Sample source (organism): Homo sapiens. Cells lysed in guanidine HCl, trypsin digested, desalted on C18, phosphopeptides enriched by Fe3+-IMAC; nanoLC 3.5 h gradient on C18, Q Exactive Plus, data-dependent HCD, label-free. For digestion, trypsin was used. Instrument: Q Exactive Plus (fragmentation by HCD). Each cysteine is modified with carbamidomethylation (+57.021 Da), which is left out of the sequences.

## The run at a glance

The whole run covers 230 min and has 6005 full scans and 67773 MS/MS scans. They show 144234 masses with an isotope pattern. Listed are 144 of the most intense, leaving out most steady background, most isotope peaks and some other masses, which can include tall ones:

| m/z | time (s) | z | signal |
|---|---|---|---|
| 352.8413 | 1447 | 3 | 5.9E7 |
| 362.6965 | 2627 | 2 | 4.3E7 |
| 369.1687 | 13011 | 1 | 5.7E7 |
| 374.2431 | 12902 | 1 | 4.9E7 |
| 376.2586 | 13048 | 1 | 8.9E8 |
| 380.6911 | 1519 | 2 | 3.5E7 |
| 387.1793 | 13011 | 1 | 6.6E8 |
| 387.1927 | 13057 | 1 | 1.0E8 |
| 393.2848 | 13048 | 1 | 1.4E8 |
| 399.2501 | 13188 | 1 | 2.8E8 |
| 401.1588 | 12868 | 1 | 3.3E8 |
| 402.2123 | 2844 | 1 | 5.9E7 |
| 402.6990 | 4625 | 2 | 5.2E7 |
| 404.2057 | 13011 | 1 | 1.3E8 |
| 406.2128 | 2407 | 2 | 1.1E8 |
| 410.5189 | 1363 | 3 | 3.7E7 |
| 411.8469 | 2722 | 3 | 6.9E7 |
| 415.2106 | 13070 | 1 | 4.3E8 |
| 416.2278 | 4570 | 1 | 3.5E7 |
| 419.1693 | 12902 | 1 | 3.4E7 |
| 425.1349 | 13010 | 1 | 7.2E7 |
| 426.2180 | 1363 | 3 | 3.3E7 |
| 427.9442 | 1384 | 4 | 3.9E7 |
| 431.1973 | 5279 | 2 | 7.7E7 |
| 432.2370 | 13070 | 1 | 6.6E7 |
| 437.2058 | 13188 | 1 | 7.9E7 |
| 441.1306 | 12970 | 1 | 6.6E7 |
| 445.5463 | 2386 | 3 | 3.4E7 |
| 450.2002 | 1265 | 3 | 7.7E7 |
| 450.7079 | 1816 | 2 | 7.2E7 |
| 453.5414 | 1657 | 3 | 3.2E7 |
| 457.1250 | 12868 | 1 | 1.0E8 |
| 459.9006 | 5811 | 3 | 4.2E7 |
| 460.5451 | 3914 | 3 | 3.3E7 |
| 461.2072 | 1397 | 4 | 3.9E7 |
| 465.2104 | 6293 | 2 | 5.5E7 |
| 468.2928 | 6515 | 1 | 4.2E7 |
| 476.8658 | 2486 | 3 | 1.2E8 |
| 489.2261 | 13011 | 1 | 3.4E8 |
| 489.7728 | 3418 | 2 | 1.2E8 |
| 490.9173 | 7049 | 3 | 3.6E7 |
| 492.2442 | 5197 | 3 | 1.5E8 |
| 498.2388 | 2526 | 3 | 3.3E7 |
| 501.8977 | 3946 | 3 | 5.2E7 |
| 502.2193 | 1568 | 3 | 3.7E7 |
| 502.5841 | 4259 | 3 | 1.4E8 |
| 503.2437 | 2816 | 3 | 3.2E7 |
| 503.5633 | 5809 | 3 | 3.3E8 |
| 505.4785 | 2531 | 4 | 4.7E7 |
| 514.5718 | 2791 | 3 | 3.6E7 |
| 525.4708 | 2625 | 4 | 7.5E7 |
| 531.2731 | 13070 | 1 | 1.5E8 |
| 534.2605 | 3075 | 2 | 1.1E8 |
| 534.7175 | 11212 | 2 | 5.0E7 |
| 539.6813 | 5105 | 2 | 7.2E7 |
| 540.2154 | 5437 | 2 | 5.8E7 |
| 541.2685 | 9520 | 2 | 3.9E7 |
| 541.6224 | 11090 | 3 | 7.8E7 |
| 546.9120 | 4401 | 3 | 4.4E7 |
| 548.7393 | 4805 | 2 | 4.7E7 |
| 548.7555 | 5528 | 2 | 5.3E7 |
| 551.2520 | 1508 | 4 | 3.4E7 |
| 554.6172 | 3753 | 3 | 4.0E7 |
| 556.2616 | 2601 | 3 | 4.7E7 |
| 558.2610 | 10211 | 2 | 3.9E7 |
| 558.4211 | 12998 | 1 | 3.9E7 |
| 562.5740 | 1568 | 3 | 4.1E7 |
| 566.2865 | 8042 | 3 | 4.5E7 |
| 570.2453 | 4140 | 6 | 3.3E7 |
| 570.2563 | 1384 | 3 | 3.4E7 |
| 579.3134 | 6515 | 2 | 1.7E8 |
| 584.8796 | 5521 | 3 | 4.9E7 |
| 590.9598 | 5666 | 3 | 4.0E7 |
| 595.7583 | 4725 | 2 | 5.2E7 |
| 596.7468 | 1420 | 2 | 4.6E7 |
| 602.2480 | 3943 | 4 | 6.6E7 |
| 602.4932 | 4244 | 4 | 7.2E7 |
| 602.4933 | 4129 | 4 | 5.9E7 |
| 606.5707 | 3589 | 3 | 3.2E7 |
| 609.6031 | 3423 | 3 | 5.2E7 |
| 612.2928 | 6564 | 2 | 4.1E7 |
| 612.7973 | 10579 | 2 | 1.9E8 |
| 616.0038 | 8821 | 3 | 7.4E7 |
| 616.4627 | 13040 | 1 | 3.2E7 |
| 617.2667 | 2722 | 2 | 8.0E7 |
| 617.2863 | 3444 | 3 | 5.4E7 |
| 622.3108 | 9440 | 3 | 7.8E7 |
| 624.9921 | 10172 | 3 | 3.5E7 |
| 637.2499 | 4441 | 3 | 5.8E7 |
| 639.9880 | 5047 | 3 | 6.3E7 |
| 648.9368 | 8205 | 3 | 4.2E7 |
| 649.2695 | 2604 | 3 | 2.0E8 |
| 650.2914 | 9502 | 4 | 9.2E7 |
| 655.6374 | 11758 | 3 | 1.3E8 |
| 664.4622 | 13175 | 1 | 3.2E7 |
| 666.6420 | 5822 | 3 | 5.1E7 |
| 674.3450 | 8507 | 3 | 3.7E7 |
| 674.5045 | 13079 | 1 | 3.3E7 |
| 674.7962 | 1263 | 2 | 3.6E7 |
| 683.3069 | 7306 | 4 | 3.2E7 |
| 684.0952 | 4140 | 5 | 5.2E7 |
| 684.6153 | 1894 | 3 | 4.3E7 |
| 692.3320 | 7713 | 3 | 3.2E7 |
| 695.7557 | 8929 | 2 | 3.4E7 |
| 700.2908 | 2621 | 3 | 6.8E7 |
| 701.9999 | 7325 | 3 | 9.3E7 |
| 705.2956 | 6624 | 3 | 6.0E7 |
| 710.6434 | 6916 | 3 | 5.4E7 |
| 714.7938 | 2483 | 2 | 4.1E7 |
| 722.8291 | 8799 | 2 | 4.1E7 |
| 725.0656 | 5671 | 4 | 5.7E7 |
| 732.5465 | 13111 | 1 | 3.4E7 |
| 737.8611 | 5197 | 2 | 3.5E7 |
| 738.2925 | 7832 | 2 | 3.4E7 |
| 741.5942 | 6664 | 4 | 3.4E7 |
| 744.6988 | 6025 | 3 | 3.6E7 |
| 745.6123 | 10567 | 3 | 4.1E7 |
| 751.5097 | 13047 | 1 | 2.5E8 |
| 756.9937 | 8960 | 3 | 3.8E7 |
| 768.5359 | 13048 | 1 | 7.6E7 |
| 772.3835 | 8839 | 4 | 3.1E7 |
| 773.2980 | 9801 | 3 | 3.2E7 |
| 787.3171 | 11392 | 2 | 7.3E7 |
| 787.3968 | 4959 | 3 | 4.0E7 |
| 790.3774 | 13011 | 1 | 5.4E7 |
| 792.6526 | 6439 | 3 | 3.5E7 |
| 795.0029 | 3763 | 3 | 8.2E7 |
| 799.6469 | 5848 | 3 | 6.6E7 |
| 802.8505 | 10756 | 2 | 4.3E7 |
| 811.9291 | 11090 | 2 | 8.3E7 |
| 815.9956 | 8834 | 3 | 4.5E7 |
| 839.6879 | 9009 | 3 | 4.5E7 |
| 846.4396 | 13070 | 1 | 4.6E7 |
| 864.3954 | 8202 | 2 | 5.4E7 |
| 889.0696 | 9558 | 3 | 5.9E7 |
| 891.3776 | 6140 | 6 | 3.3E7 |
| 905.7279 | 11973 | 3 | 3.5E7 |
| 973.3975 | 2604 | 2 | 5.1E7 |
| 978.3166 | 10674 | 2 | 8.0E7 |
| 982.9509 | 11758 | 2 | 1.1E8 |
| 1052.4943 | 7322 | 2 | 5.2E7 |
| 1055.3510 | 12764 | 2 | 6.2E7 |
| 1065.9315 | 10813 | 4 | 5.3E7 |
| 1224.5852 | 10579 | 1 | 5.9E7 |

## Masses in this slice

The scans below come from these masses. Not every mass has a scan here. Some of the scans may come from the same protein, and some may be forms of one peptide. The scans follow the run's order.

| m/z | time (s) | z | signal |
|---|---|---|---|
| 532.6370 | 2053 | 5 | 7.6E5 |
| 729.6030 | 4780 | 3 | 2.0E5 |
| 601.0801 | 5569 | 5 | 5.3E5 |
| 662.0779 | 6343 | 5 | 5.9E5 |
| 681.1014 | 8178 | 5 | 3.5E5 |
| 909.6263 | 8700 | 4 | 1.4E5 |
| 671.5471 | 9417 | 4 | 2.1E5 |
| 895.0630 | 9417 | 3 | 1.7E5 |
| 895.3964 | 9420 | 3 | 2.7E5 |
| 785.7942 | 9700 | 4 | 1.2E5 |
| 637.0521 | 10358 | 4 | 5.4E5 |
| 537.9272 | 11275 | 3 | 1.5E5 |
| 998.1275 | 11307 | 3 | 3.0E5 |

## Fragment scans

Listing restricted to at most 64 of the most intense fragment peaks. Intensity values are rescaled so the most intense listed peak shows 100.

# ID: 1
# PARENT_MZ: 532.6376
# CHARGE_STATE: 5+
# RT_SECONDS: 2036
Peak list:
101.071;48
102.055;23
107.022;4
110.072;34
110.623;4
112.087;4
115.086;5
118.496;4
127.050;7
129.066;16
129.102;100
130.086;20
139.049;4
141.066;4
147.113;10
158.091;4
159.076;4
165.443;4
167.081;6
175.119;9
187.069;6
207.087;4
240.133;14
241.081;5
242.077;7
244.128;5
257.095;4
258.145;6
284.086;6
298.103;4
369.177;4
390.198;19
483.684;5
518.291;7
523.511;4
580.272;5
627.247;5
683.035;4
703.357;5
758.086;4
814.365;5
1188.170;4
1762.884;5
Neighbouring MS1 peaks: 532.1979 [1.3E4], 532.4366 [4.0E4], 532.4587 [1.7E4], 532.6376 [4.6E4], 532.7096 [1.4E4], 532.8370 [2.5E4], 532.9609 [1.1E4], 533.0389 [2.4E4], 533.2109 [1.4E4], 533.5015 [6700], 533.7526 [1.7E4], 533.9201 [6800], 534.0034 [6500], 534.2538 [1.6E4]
ID: unassigned

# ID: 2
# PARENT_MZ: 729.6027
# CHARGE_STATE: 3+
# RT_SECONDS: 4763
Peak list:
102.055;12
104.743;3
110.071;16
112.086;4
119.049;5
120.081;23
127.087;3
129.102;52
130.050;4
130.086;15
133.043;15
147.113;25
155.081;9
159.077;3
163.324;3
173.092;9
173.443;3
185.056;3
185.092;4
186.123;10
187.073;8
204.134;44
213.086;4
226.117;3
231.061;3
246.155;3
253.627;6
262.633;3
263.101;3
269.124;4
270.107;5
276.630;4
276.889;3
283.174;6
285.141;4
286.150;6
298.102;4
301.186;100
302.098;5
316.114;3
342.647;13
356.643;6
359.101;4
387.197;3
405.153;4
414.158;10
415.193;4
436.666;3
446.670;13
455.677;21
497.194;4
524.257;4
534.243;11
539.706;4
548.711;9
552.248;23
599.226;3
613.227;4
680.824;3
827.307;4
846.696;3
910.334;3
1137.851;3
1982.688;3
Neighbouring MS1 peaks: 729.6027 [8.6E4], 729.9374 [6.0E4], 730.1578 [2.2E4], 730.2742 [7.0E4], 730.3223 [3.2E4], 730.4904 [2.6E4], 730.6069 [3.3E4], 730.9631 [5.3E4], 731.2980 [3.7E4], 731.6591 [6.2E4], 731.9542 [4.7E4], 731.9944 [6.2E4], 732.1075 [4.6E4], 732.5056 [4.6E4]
ID: EREHCDT[Phospho]EGEADDFDPGK
Reliability: very high
Protein: Bromodomain-containing protein 9 (BRD9, Q9H8M2)
Assigned peaks:
ion	m/z
y1	147.113
y2	204.134
y3	301.186
b2	286.150
b3	415.193
b4	552.248
b4++	276.630
b5++	356.643
b6	827.307
b6++	414.158
y1-H2O	129.102
y1-NH3	130.086
y2-H2O	186.123
y3-H2O	283.174
b2-NH3	269.124
b4-H2O	534.243
b6-H2O++	405.153
b7-H3PO4++	455.677
b9-H3PO4++	548.711
b10-H3PO4++	613.227
a1	102.055
a3	387.197
a4	524.257
PG-CO internal	127.087
PG internal	155.081
EG-CO internal	159.077
DP-CO internal	185.092
EG internal	187.073
DP internal	213.086
DD internal	231.061
DF internal	263.101
DPG internal	270.107
EGE-H2O internal	298.102
ADD internal	302.098
EGE internal	316.114
imm(H)	110.071
imm(R-NH3)	112.086
imm(F)	120.081
imm(C(cam))	133.043

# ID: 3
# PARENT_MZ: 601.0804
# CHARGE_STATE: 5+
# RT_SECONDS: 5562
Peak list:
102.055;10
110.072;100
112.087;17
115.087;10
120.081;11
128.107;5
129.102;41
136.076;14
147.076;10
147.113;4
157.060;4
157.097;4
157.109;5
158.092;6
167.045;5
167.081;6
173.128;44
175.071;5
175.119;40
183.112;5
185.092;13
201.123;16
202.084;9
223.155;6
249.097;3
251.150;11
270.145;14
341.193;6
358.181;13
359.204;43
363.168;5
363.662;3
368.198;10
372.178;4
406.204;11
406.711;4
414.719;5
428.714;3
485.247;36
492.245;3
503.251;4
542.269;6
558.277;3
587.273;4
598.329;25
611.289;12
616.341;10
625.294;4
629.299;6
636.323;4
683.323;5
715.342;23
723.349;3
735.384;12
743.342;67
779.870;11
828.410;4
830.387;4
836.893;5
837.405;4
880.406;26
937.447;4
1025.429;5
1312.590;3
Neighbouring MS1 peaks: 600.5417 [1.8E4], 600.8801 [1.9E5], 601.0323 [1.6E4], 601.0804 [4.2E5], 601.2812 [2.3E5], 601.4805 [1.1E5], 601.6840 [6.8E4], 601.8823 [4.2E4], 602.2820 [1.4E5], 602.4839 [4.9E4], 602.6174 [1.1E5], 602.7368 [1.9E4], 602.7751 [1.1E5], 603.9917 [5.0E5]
ID: GGSRPSSNLSSLSNASERDQHHLGS[Phospho]PSR selected as M+1
Reliability: very high
Protein: Bromodomain-containing protein 9 (BRD9, Q9H8M2)
Assigned peaks:
ion	m/z
y1	175.119
y3	359.204
b3	202.084
b4	358.181
b6	542.269
b7	629.299
b8	743.342
b8++	372.178
b9++	428.714
b21+++	723.349
y1-H2O	157.109
y1-NH3	158.092
y3-H2O	341.193
y5-H3PO4	485.247
y6-H3PO4	598.329
y7-H3PO4	735.384
y7-H3PO4++	368.198
y10-H3PO4++	558.277
y11-H3PO4++	636.323
y14-H3PO4++	779.870
y15-H3PO4++	836.893
y16-H3PO4++	880.406
b7-H2O	611.289
b8-H2O++	363.168
b8-NH3++	363.662
b25-H2O++	1312.590
SS-CO internal	147.076
SS-H2O internal	157.060
PS-CO internal	157.097
PS-H2O internal	167.081
LS-CO internal	173.128
SS internal	175.071
LS-H2O internal	183.112
PS internal	185.092
LS internal	201.123
HL-CO internal	223.155
HL internal	251.150
imm(E)	102.055
imm(H)	110.072
imm(R-NH3)	112.087

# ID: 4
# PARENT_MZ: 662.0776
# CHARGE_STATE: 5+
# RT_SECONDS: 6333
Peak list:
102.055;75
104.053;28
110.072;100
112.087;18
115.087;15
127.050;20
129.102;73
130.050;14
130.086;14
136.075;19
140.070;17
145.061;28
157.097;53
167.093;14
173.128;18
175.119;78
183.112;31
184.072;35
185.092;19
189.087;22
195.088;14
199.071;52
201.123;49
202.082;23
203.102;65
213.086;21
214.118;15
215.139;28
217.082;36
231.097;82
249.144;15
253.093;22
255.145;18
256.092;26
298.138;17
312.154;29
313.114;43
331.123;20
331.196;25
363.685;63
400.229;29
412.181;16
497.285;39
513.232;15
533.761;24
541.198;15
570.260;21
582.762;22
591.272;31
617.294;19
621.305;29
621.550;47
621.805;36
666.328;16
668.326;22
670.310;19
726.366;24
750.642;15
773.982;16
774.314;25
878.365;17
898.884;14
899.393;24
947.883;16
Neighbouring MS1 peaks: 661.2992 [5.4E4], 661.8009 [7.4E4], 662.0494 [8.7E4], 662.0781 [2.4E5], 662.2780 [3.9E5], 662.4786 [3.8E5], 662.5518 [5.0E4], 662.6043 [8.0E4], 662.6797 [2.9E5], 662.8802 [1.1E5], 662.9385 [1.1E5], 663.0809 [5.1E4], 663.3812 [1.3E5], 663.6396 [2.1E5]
ID: VGGSEVTELSGSGHDSSYYDDRS[Phospho]DHERER
Reliability: moderate
Alternatives: VGGSEVTELSGSGHDS[Phospho]SYYDDRSDHERER, very low
Positional isomers that this scan does not fully resolve.
Protein: Bromodomain-containing protein 9 (BRD9, Q9H8M2), if the peptide is right
Assigned peaks, assuming the first:
ion	m/z
y1	175.119
y5	726.366
y5++	363.685
b2	157.097
b3	214.118
y8-H3PO4++	533.761
y9-H3PO4++	591.272
y14-H3PO4++	898.884
b5-H2O	412.181
a2	129.102
GGS-H2O internal	184.072
GGS internal	202.082
GGSE internal	331.123
imm(E)	102.055
imm(H)	110.072
imm(R-NH3)	112.087
imm(Y)	136.075
y14-H3PO4++ isotope	899.393

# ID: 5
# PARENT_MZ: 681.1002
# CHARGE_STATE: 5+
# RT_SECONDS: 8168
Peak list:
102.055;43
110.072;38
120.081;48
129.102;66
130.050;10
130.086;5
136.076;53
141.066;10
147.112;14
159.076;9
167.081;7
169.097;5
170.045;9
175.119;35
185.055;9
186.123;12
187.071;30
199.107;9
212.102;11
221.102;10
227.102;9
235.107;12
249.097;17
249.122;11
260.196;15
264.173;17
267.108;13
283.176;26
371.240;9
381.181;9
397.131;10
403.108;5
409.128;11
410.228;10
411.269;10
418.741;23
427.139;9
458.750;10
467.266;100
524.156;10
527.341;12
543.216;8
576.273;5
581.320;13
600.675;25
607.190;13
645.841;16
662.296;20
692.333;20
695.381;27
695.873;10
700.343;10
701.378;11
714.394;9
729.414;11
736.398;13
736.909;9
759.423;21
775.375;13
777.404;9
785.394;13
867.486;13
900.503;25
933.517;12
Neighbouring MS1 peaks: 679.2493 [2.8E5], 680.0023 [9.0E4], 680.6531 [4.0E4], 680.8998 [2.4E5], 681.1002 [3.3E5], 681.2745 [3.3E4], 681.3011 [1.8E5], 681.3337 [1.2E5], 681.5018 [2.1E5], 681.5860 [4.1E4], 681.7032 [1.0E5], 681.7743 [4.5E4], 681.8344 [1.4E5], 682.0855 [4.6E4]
ID: EHCDT[Phospho]EGEADDFDPGKKVEVEPPPDRPVR selected as M+1
Reliability: high
Protein: Bromodomain-containing protein 9 (BRD9, Q9H8M2)
Assigned peaks:
ion	m/z
y1	175.119
y3	371.240
y3++	186.123
y4	527.341
y4++	264.173
y7++	418.741
y8	933.517
y8++	467.266
y10++	581.320
y11++	645.841
y12++	695.381
y13++	759.423
y16++	900.503
y16+++	600.675
b2	267.108
b3	427.139
y7-NH3++	410.228
y8-NH3++	458.750
b2-H2O	249.097
b3-H2O	409.128
b4-H2O	524.156
a1	102.055
EG-CO internal	159.076
EG internal	187.071
EP-CO internal	199.107
EP internal	227.102
PGK internal	283.176
PGKK internal	411.269
imm(H)	110.072
imm(F)	120.081

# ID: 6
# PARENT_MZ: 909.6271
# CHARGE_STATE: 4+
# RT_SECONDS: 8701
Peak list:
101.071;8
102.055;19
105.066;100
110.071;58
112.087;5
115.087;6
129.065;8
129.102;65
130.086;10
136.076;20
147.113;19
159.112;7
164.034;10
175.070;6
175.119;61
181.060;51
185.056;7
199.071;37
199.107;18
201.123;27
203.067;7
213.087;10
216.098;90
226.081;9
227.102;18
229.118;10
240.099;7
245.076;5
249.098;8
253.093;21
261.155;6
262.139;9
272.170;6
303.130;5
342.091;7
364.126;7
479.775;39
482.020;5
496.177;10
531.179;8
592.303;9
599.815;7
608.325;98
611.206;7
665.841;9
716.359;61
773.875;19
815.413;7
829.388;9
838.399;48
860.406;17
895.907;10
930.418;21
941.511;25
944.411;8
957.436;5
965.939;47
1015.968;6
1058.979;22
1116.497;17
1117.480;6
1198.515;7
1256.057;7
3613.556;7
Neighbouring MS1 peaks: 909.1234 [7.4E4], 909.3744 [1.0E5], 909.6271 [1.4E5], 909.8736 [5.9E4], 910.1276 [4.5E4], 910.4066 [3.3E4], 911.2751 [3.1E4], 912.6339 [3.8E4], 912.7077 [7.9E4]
ID: SQSDLDDQHDYDSVAS[Phospho]DEDTDQEPLRSTGATR selected as M+2
Reliability: high
Protein: ARF GTPase-activating protein GIT1 (GIT1, Q9Y2X7)
Assigned peaks:
ion	m/z
y1	175.119
y6	592.303
y9++	479.775
y11++	608.325
y12++	665.841
y13++	716.359
y14++	773.875
y15++	838.399
y16++	895.907
b2	216.098
b3	303.130
y9-NH3	941.511
y11-NH3++	599.815
y15-H2O++	829.388
y17-H3PO4++	930.418
y18-H3PO4++	965.939
y20-H3PO4++	1058.979
y21-H3PO4++	1116.497
b2-NH3	199.071
GA internal	129.065
SD-CO internal	175.070
SD-H2O internal	185.056
EP-CO internal	199.107
DL-CO internal	201.123
SD internal	203.067
EP internal	227.102
DL internal	229.118
DE internal	245.076
HD internal	253.093
DDQH internal	496.177
HDYD internal	531.179
imm(Q)	101.071
imm(E)	102.055
imm(H)	110.071
imm(R-NH3)	112.087
imm(Y)	136.076

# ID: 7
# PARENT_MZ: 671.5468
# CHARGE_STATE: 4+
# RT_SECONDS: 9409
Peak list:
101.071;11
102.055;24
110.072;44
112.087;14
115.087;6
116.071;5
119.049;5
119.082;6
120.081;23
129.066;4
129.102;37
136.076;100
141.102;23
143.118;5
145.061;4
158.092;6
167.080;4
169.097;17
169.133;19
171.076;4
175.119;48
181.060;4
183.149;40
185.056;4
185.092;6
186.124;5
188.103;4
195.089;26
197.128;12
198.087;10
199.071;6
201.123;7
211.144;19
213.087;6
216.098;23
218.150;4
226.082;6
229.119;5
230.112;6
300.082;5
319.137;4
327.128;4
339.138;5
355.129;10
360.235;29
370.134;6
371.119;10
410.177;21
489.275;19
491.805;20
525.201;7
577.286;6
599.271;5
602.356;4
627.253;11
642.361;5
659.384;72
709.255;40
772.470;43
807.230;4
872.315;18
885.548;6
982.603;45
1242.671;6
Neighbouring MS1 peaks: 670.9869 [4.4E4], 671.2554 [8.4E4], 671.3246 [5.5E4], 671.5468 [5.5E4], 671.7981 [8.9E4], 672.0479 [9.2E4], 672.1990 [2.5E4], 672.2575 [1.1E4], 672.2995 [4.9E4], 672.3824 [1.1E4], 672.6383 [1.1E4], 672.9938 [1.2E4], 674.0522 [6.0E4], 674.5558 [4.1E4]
ID: HGSGADS[Phospho]DYENTQSGDPLLGLEGKR
Reliability: very high
Protein: ARF GTPase-activating protein GIT1 (GIT1, Q9Y2X7)
Assigned peaks:
ion	m/z
y1	175.119
y3	360.235
y4	489.275
y5	602.356
y6	659.384
y7	772.470
y8	885.548
y9	982.603
y9++	491.805
b2	195.089
b4	339.138
b5	410.177
b6	525.201
b8	807.230
y1-NH3	158.092
y6-NH3	642.361
b8-H3PO4	709.255
b8-H3PO4++	355.129
b9-H3PO4	872.315
GA internal	129.066
GS internal	145.061
PL-CO internal	183.149
DP-CO internal	185.092
GK internal	186.124
NT-CO internal	188.103
NT-H2O internal	198.087
PL internal	211.144
DP internal	213.087
NT internal	216.098
TQ internal	230.112
imm(Q)	101.071
imm(E)	102.055
imm(H)	110.072
imm(R-NH3)	112.087
imm(Y)	136.076

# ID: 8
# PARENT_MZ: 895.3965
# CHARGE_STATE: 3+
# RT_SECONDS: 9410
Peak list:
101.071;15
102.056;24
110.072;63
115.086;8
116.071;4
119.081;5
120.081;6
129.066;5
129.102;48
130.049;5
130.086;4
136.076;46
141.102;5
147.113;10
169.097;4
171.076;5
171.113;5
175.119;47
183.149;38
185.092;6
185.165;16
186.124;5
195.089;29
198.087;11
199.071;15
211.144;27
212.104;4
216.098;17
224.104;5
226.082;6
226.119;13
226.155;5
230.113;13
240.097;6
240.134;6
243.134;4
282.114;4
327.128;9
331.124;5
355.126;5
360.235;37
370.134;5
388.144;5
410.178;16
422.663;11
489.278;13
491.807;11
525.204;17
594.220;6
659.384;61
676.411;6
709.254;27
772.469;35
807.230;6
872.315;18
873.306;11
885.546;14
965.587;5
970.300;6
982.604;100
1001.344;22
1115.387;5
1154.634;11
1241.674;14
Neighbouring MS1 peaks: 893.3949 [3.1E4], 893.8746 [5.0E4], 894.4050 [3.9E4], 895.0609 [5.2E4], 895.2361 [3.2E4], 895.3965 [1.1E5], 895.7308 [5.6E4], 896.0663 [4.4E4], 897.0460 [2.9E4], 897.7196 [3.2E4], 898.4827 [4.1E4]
ID: HGSGADS[Phospho]DYENTQSGDPLLGLEGKR selected as M+1
Reliability: very high
Protein: ARF GTPase-activating protein GIT1 (GIT1, Q9Y2X7)
Assigned peaks:
ion	m/z
y1	175.119
y3	360.235
y4	489.278
y6	659.384
y7	772.469
y8	885.546
y9	982.604
y9++	491.807
y12	1241.674
b2	195.089
b5	410.178
b6	525.204
b8	807.230
b9	970.300
y9-NH3	965.587
b7-H3PO4	594.220
b8-H3PO4	709.254
b8-H3PO4++	355.126
b9-H3PO4	872.315
b11-H3PO4	1115.387
GA internal	129.066
LG internal	171.113
PL-CO internal	183.149
GK internal	186.124
NT-H2O internal	198.087
PL internal	211.144
TQ-H2O internal	212.104
NT internal	216.098
TQ internal	230.113
LE internal	243.134
SGAD internal	331.124
QSGD internal	388.144
imm(Q)	101.071
imm(E)	102.056
imm(H)	110.072
imm(Y)	136.076

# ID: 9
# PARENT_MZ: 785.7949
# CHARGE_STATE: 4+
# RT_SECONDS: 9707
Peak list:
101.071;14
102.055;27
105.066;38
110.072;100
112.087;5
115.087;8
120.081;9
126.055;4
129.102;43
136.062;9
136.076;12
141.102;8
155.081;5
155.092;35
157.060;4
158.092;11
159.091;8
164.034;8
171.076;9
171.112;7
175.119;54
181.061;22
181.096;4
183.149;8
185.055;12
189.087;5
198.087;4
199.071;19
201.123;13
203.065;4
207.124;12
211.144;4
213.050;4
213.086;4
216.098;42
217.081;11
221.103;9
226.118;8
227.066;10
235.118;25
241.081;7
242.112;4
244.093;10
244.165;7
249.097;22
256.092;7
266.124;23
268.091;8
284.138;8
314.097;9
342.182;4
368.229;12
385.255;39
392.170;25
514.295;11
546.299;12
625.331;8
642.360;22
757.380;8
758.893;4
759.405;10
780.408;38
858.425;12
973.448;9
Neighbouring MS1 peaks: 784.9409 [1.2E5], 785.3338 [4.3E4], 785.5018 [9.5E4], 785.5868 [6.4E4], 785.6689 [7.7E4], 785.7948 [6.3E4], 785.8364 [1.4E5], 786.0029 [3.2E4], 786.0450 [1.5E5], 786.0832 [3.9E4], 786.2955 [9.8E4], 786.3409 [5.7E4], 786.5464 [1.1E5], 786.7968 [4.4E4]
ID: SQSDLDDQHDYDS[Phospho]VAS[Phospho]DEDTDQEPLR
Reliability: very low
Alternatives: SQS[Phospho]DLDDQHDYDS[Phospho]VASDEDTDQEPLR, very low; SQS[Phospho]DLDDQHDYDSVAS[Phospho]DEDTDQEPLR, very low; SQSDLDDQHDY[Phospho]DS[Phospho]VASDEDTDQEPLR, very low
Positional isomers that this scan does not fully resolve.
Protein: ARF GTPase-activating protein GIT1 (GIT1, Q9Y2X7), if the peptide is right
Assigned peaks, assuming the first:
ion	m/z
y1	175.119
y3	385.255
y4	514.295
y5	642.360
y6	757.380
y7	858.425
y8	973.448
b2	216.098
y1-NH3	158.092
y3-NH3	368.229
y5-NH3	625.331
b2-H2O	198.087
b2-NH3	199.071
imm(Q)	101.071
imm(E)	102.055
imm(H)	110.072
imm(R-NH3)	112.087
imm(Y)	136.076

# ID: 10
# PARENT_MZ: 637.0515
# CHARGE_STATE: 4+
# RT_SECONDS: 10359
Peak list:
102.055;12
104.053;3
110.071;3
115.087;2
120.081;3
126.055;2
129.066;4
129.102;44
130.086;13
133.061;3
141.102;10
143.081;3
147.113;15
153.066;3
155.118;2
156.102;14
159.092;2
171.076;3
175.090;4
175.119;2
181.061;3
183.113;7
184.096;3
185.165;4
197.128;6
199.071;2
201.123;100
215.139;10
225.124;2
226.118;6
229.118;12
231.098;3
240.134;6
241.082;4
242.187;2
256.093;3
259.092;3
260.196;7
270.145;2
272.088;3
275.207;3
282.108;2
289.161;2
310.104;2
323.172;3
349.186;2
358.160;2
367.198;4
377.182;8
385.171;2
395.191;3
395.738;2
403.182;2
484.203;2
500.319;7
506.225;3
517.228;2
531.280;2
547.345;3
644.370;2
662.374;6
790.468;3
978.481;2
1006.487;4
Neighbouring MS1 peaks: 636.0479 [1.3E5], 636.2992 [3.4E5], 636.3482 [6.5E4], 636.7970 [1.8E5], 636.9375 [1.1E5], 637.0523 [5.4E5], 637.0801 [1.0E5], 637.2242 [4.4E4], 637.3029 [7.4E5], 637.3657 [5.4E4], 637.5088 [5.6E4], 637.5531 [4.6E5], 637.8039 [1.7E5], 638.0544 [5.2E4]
ID: DIEIS[Phospho]TEEEKDTGDLKDSSLLK
Reliability: low
Alternatives: DIEISTEEEKDT[Phospho]GDLKDSSLLK, very low; DIEIST[Phospho]EEEKDTGDLKDSSLLK, very low
Positional isomers that this scan does not fully resolve.
Protein: La-related protein 7 (LARP7, Q4G0J3)
Assigned peaks, assuming the first:
ion	m/z
y1	147.113
y2	260.196
y5	547.345
y6	662.374
y7	790.468
y7++	395.738
b2	229.118
b3	358.160
y1-H2O	129.102
y1-NH3	130.086
y2-H2O	242.187
y6-NH3++	323.172
a2	201.123
TE internal	231.098
EE-H2O internal	241.082
EE internal	259.092
DSSL internal	403.182
imm(E)	102.055

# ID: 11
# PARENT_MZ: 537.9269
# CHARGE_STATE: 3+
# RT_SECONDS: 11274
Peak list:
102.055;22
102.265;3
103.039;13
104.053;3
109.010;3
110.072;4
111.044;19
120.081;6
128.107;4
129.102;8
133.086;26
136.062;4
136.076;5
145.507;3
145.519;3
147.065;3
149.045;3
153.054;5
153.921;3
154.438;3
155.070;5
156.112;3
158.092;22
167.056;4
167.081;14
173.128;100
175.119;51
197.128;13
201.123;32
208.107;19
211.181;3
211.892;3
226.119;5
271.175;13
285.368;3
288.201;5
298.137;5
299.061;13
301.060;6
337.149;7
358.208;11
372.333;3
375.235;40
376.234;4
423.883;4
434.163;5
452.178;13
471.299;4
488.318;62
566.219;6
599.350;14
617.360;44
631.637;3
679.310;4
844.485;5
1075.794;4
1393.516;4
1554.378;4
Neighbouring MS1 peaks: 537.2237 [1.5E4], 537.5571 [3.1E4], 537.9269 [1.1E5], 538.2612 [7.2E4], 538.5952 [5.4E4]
ID: SLSS[Phospho]PTDNLELSLR
Reliability: moderate
Alternatives: SLS[Phospho]SPTDNLELSLR, very low; SLSSPT[Phospho]DNLELSLR, very low
Positional isomers that this scan does not fully resolve.
Protein: ARF GTPase-activating protein GIT1 (GIT1, Q9Y2X7)
Assigned peaks, assuming the first:
ion	m/z
y1	175.119
y2	288.201
y3	375.235
y4	488.318
y5	617.360
y7	844.485
b2	201.123
y1-NH3	158.092
y2-NH3	271.175
y3-NH3	358.208
y5-H2O	599.350
a2	173.128
imm(E)	102.055

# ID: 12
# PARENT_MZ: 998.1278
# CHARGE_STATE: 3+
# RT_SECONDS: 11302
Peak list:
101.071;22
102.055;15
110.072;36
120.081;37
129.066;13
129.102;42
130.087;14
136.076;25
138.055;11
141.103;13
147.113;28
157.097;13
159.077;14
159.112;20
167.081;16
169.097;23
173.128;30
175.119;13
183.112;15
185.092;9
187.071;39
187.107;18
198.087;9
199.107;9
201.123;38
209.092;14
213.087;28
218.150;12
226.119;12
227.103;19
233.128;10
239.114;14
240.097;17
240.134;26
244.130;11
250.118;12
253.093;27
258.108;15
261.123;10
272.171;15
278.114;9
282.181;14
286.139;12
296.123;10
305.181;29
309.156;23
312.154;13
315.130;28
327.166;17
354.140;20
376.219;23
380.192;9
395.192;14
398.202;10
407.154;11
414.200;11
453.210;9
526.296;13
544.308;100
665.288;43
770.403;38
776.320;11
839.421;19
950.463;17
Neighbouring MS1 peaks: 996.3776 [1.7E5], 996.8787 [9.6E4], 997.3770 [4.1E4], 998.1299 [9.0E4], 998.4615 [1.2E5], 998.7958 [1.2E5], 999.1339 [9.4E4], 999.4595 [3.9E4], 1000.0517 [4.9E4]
ID: LSVGEQPDVTHDPYEFLQS[Phospho]PEPAASAK
Reliability: high
Protein: Bromodomain-containing protein 9 (BRD9, Q9H8M2)
Assigned peaks:
ion	m/z
y1	147.113
y2	218.150
y3	305.181
y4	376.219
y6	544.308
y8	770.403
b2	201.123
y1-H2O	129.102
y1-NH3	130.087
y6-H2O	526.296
y9-H3PO4	839.421
b2-H2O	183.112
b3-H2O	282.181
a2	173.128
SVG-H2O internal	226.119
PAA internal	240.134
SVG internal	244.130
VGE internal	286.139
PDV internal	312.154
GEQ internal	315.130
PAAS internal	327.166
THD internal	354.140
PEPA internal	395.192
PAASA internal	398.202
VGEQ internal	414.200
DVTH internal	453.210
PDVTHD internal	665.288
imm(Q)	101.071
imm(E)	102.055
imm(H)	110.072
imm(F)	120.081
imm(Y)	136.076

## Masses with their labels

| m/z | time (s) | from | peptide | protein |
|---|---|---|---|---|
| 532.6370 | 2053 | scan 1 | unlabelled | - |
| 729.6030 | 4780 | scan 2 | EREHCDT[Phospho]EGEADDFDPGK | BRD9 |
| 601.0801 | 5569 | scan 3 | GGSRPSSNLSSLSNASERDQHHLGS[Phospho]PSR selected as M+1 | BRD9 |
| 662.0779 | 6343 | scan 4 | VGGSEVTELSGSGHDSSYYDDRS[Phospho]DHERER (uncertain) | BRD9, if the peptide is right |
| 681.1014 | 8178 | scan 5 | EHCDT[Phospho]EGEADDFDPGKKVEVEPPPDRPVR selected as M+1 | BRD9 |
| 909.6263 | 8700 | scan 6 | SQSDLDDQHDYDSVAS[Phospho]DEDTDQEPLRSTGATR selected as M+2 | GIT1 |
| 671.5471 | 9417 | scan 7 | HGSGADS[Phospho]DYENTQSGDPLLGLEGKR | GIT1 |
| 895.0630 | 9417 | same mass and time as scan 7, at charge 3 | HGSGADS[Phospho]DYENTQSGDPLLGLEGKR | GIT1 |
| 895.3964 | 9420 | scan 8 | HGSGADS[Phospho]DYENTQSGDPLLGLEGKR selected as M+1 | GIT1 |
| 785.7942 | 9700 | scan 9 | SQSDLDDQHDYDS[Phospho]VAS[Phospho]DEDTDQEPLR (only a guess) | GIT1, if the peptide is right |
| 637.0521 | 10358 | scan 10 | DIEIS[Phospho]TEEEKDTGDLKDSSLLK (site uncertain) | LARP7 |
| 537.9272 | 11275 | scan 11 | SLSS[Phospho]PTDNLELSLR (site uncertain) | GIT1 |
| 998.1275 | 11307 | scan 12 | LSVGEQPDVTHDPYEFLQS[Phospho]PEPAASAK | BRD9 |

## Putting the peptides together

- Scans 2, 3, 5 and 12: 4 peptides of Bromodomain-containing protein 9 (BRD9, Q9H8M2). These scans cover residues 97-127 and 542-596 of its 597 residues. Scan 4 may belong here too.
- Scans 6, 7, 8 and 11: 3 peptides of ARF GTPase-activating protein GIT1 (GIT1, Q9Y2X7). These scans cover residues 359-404 and 590-614 of its 761 residues. Scan 9 may belong here too.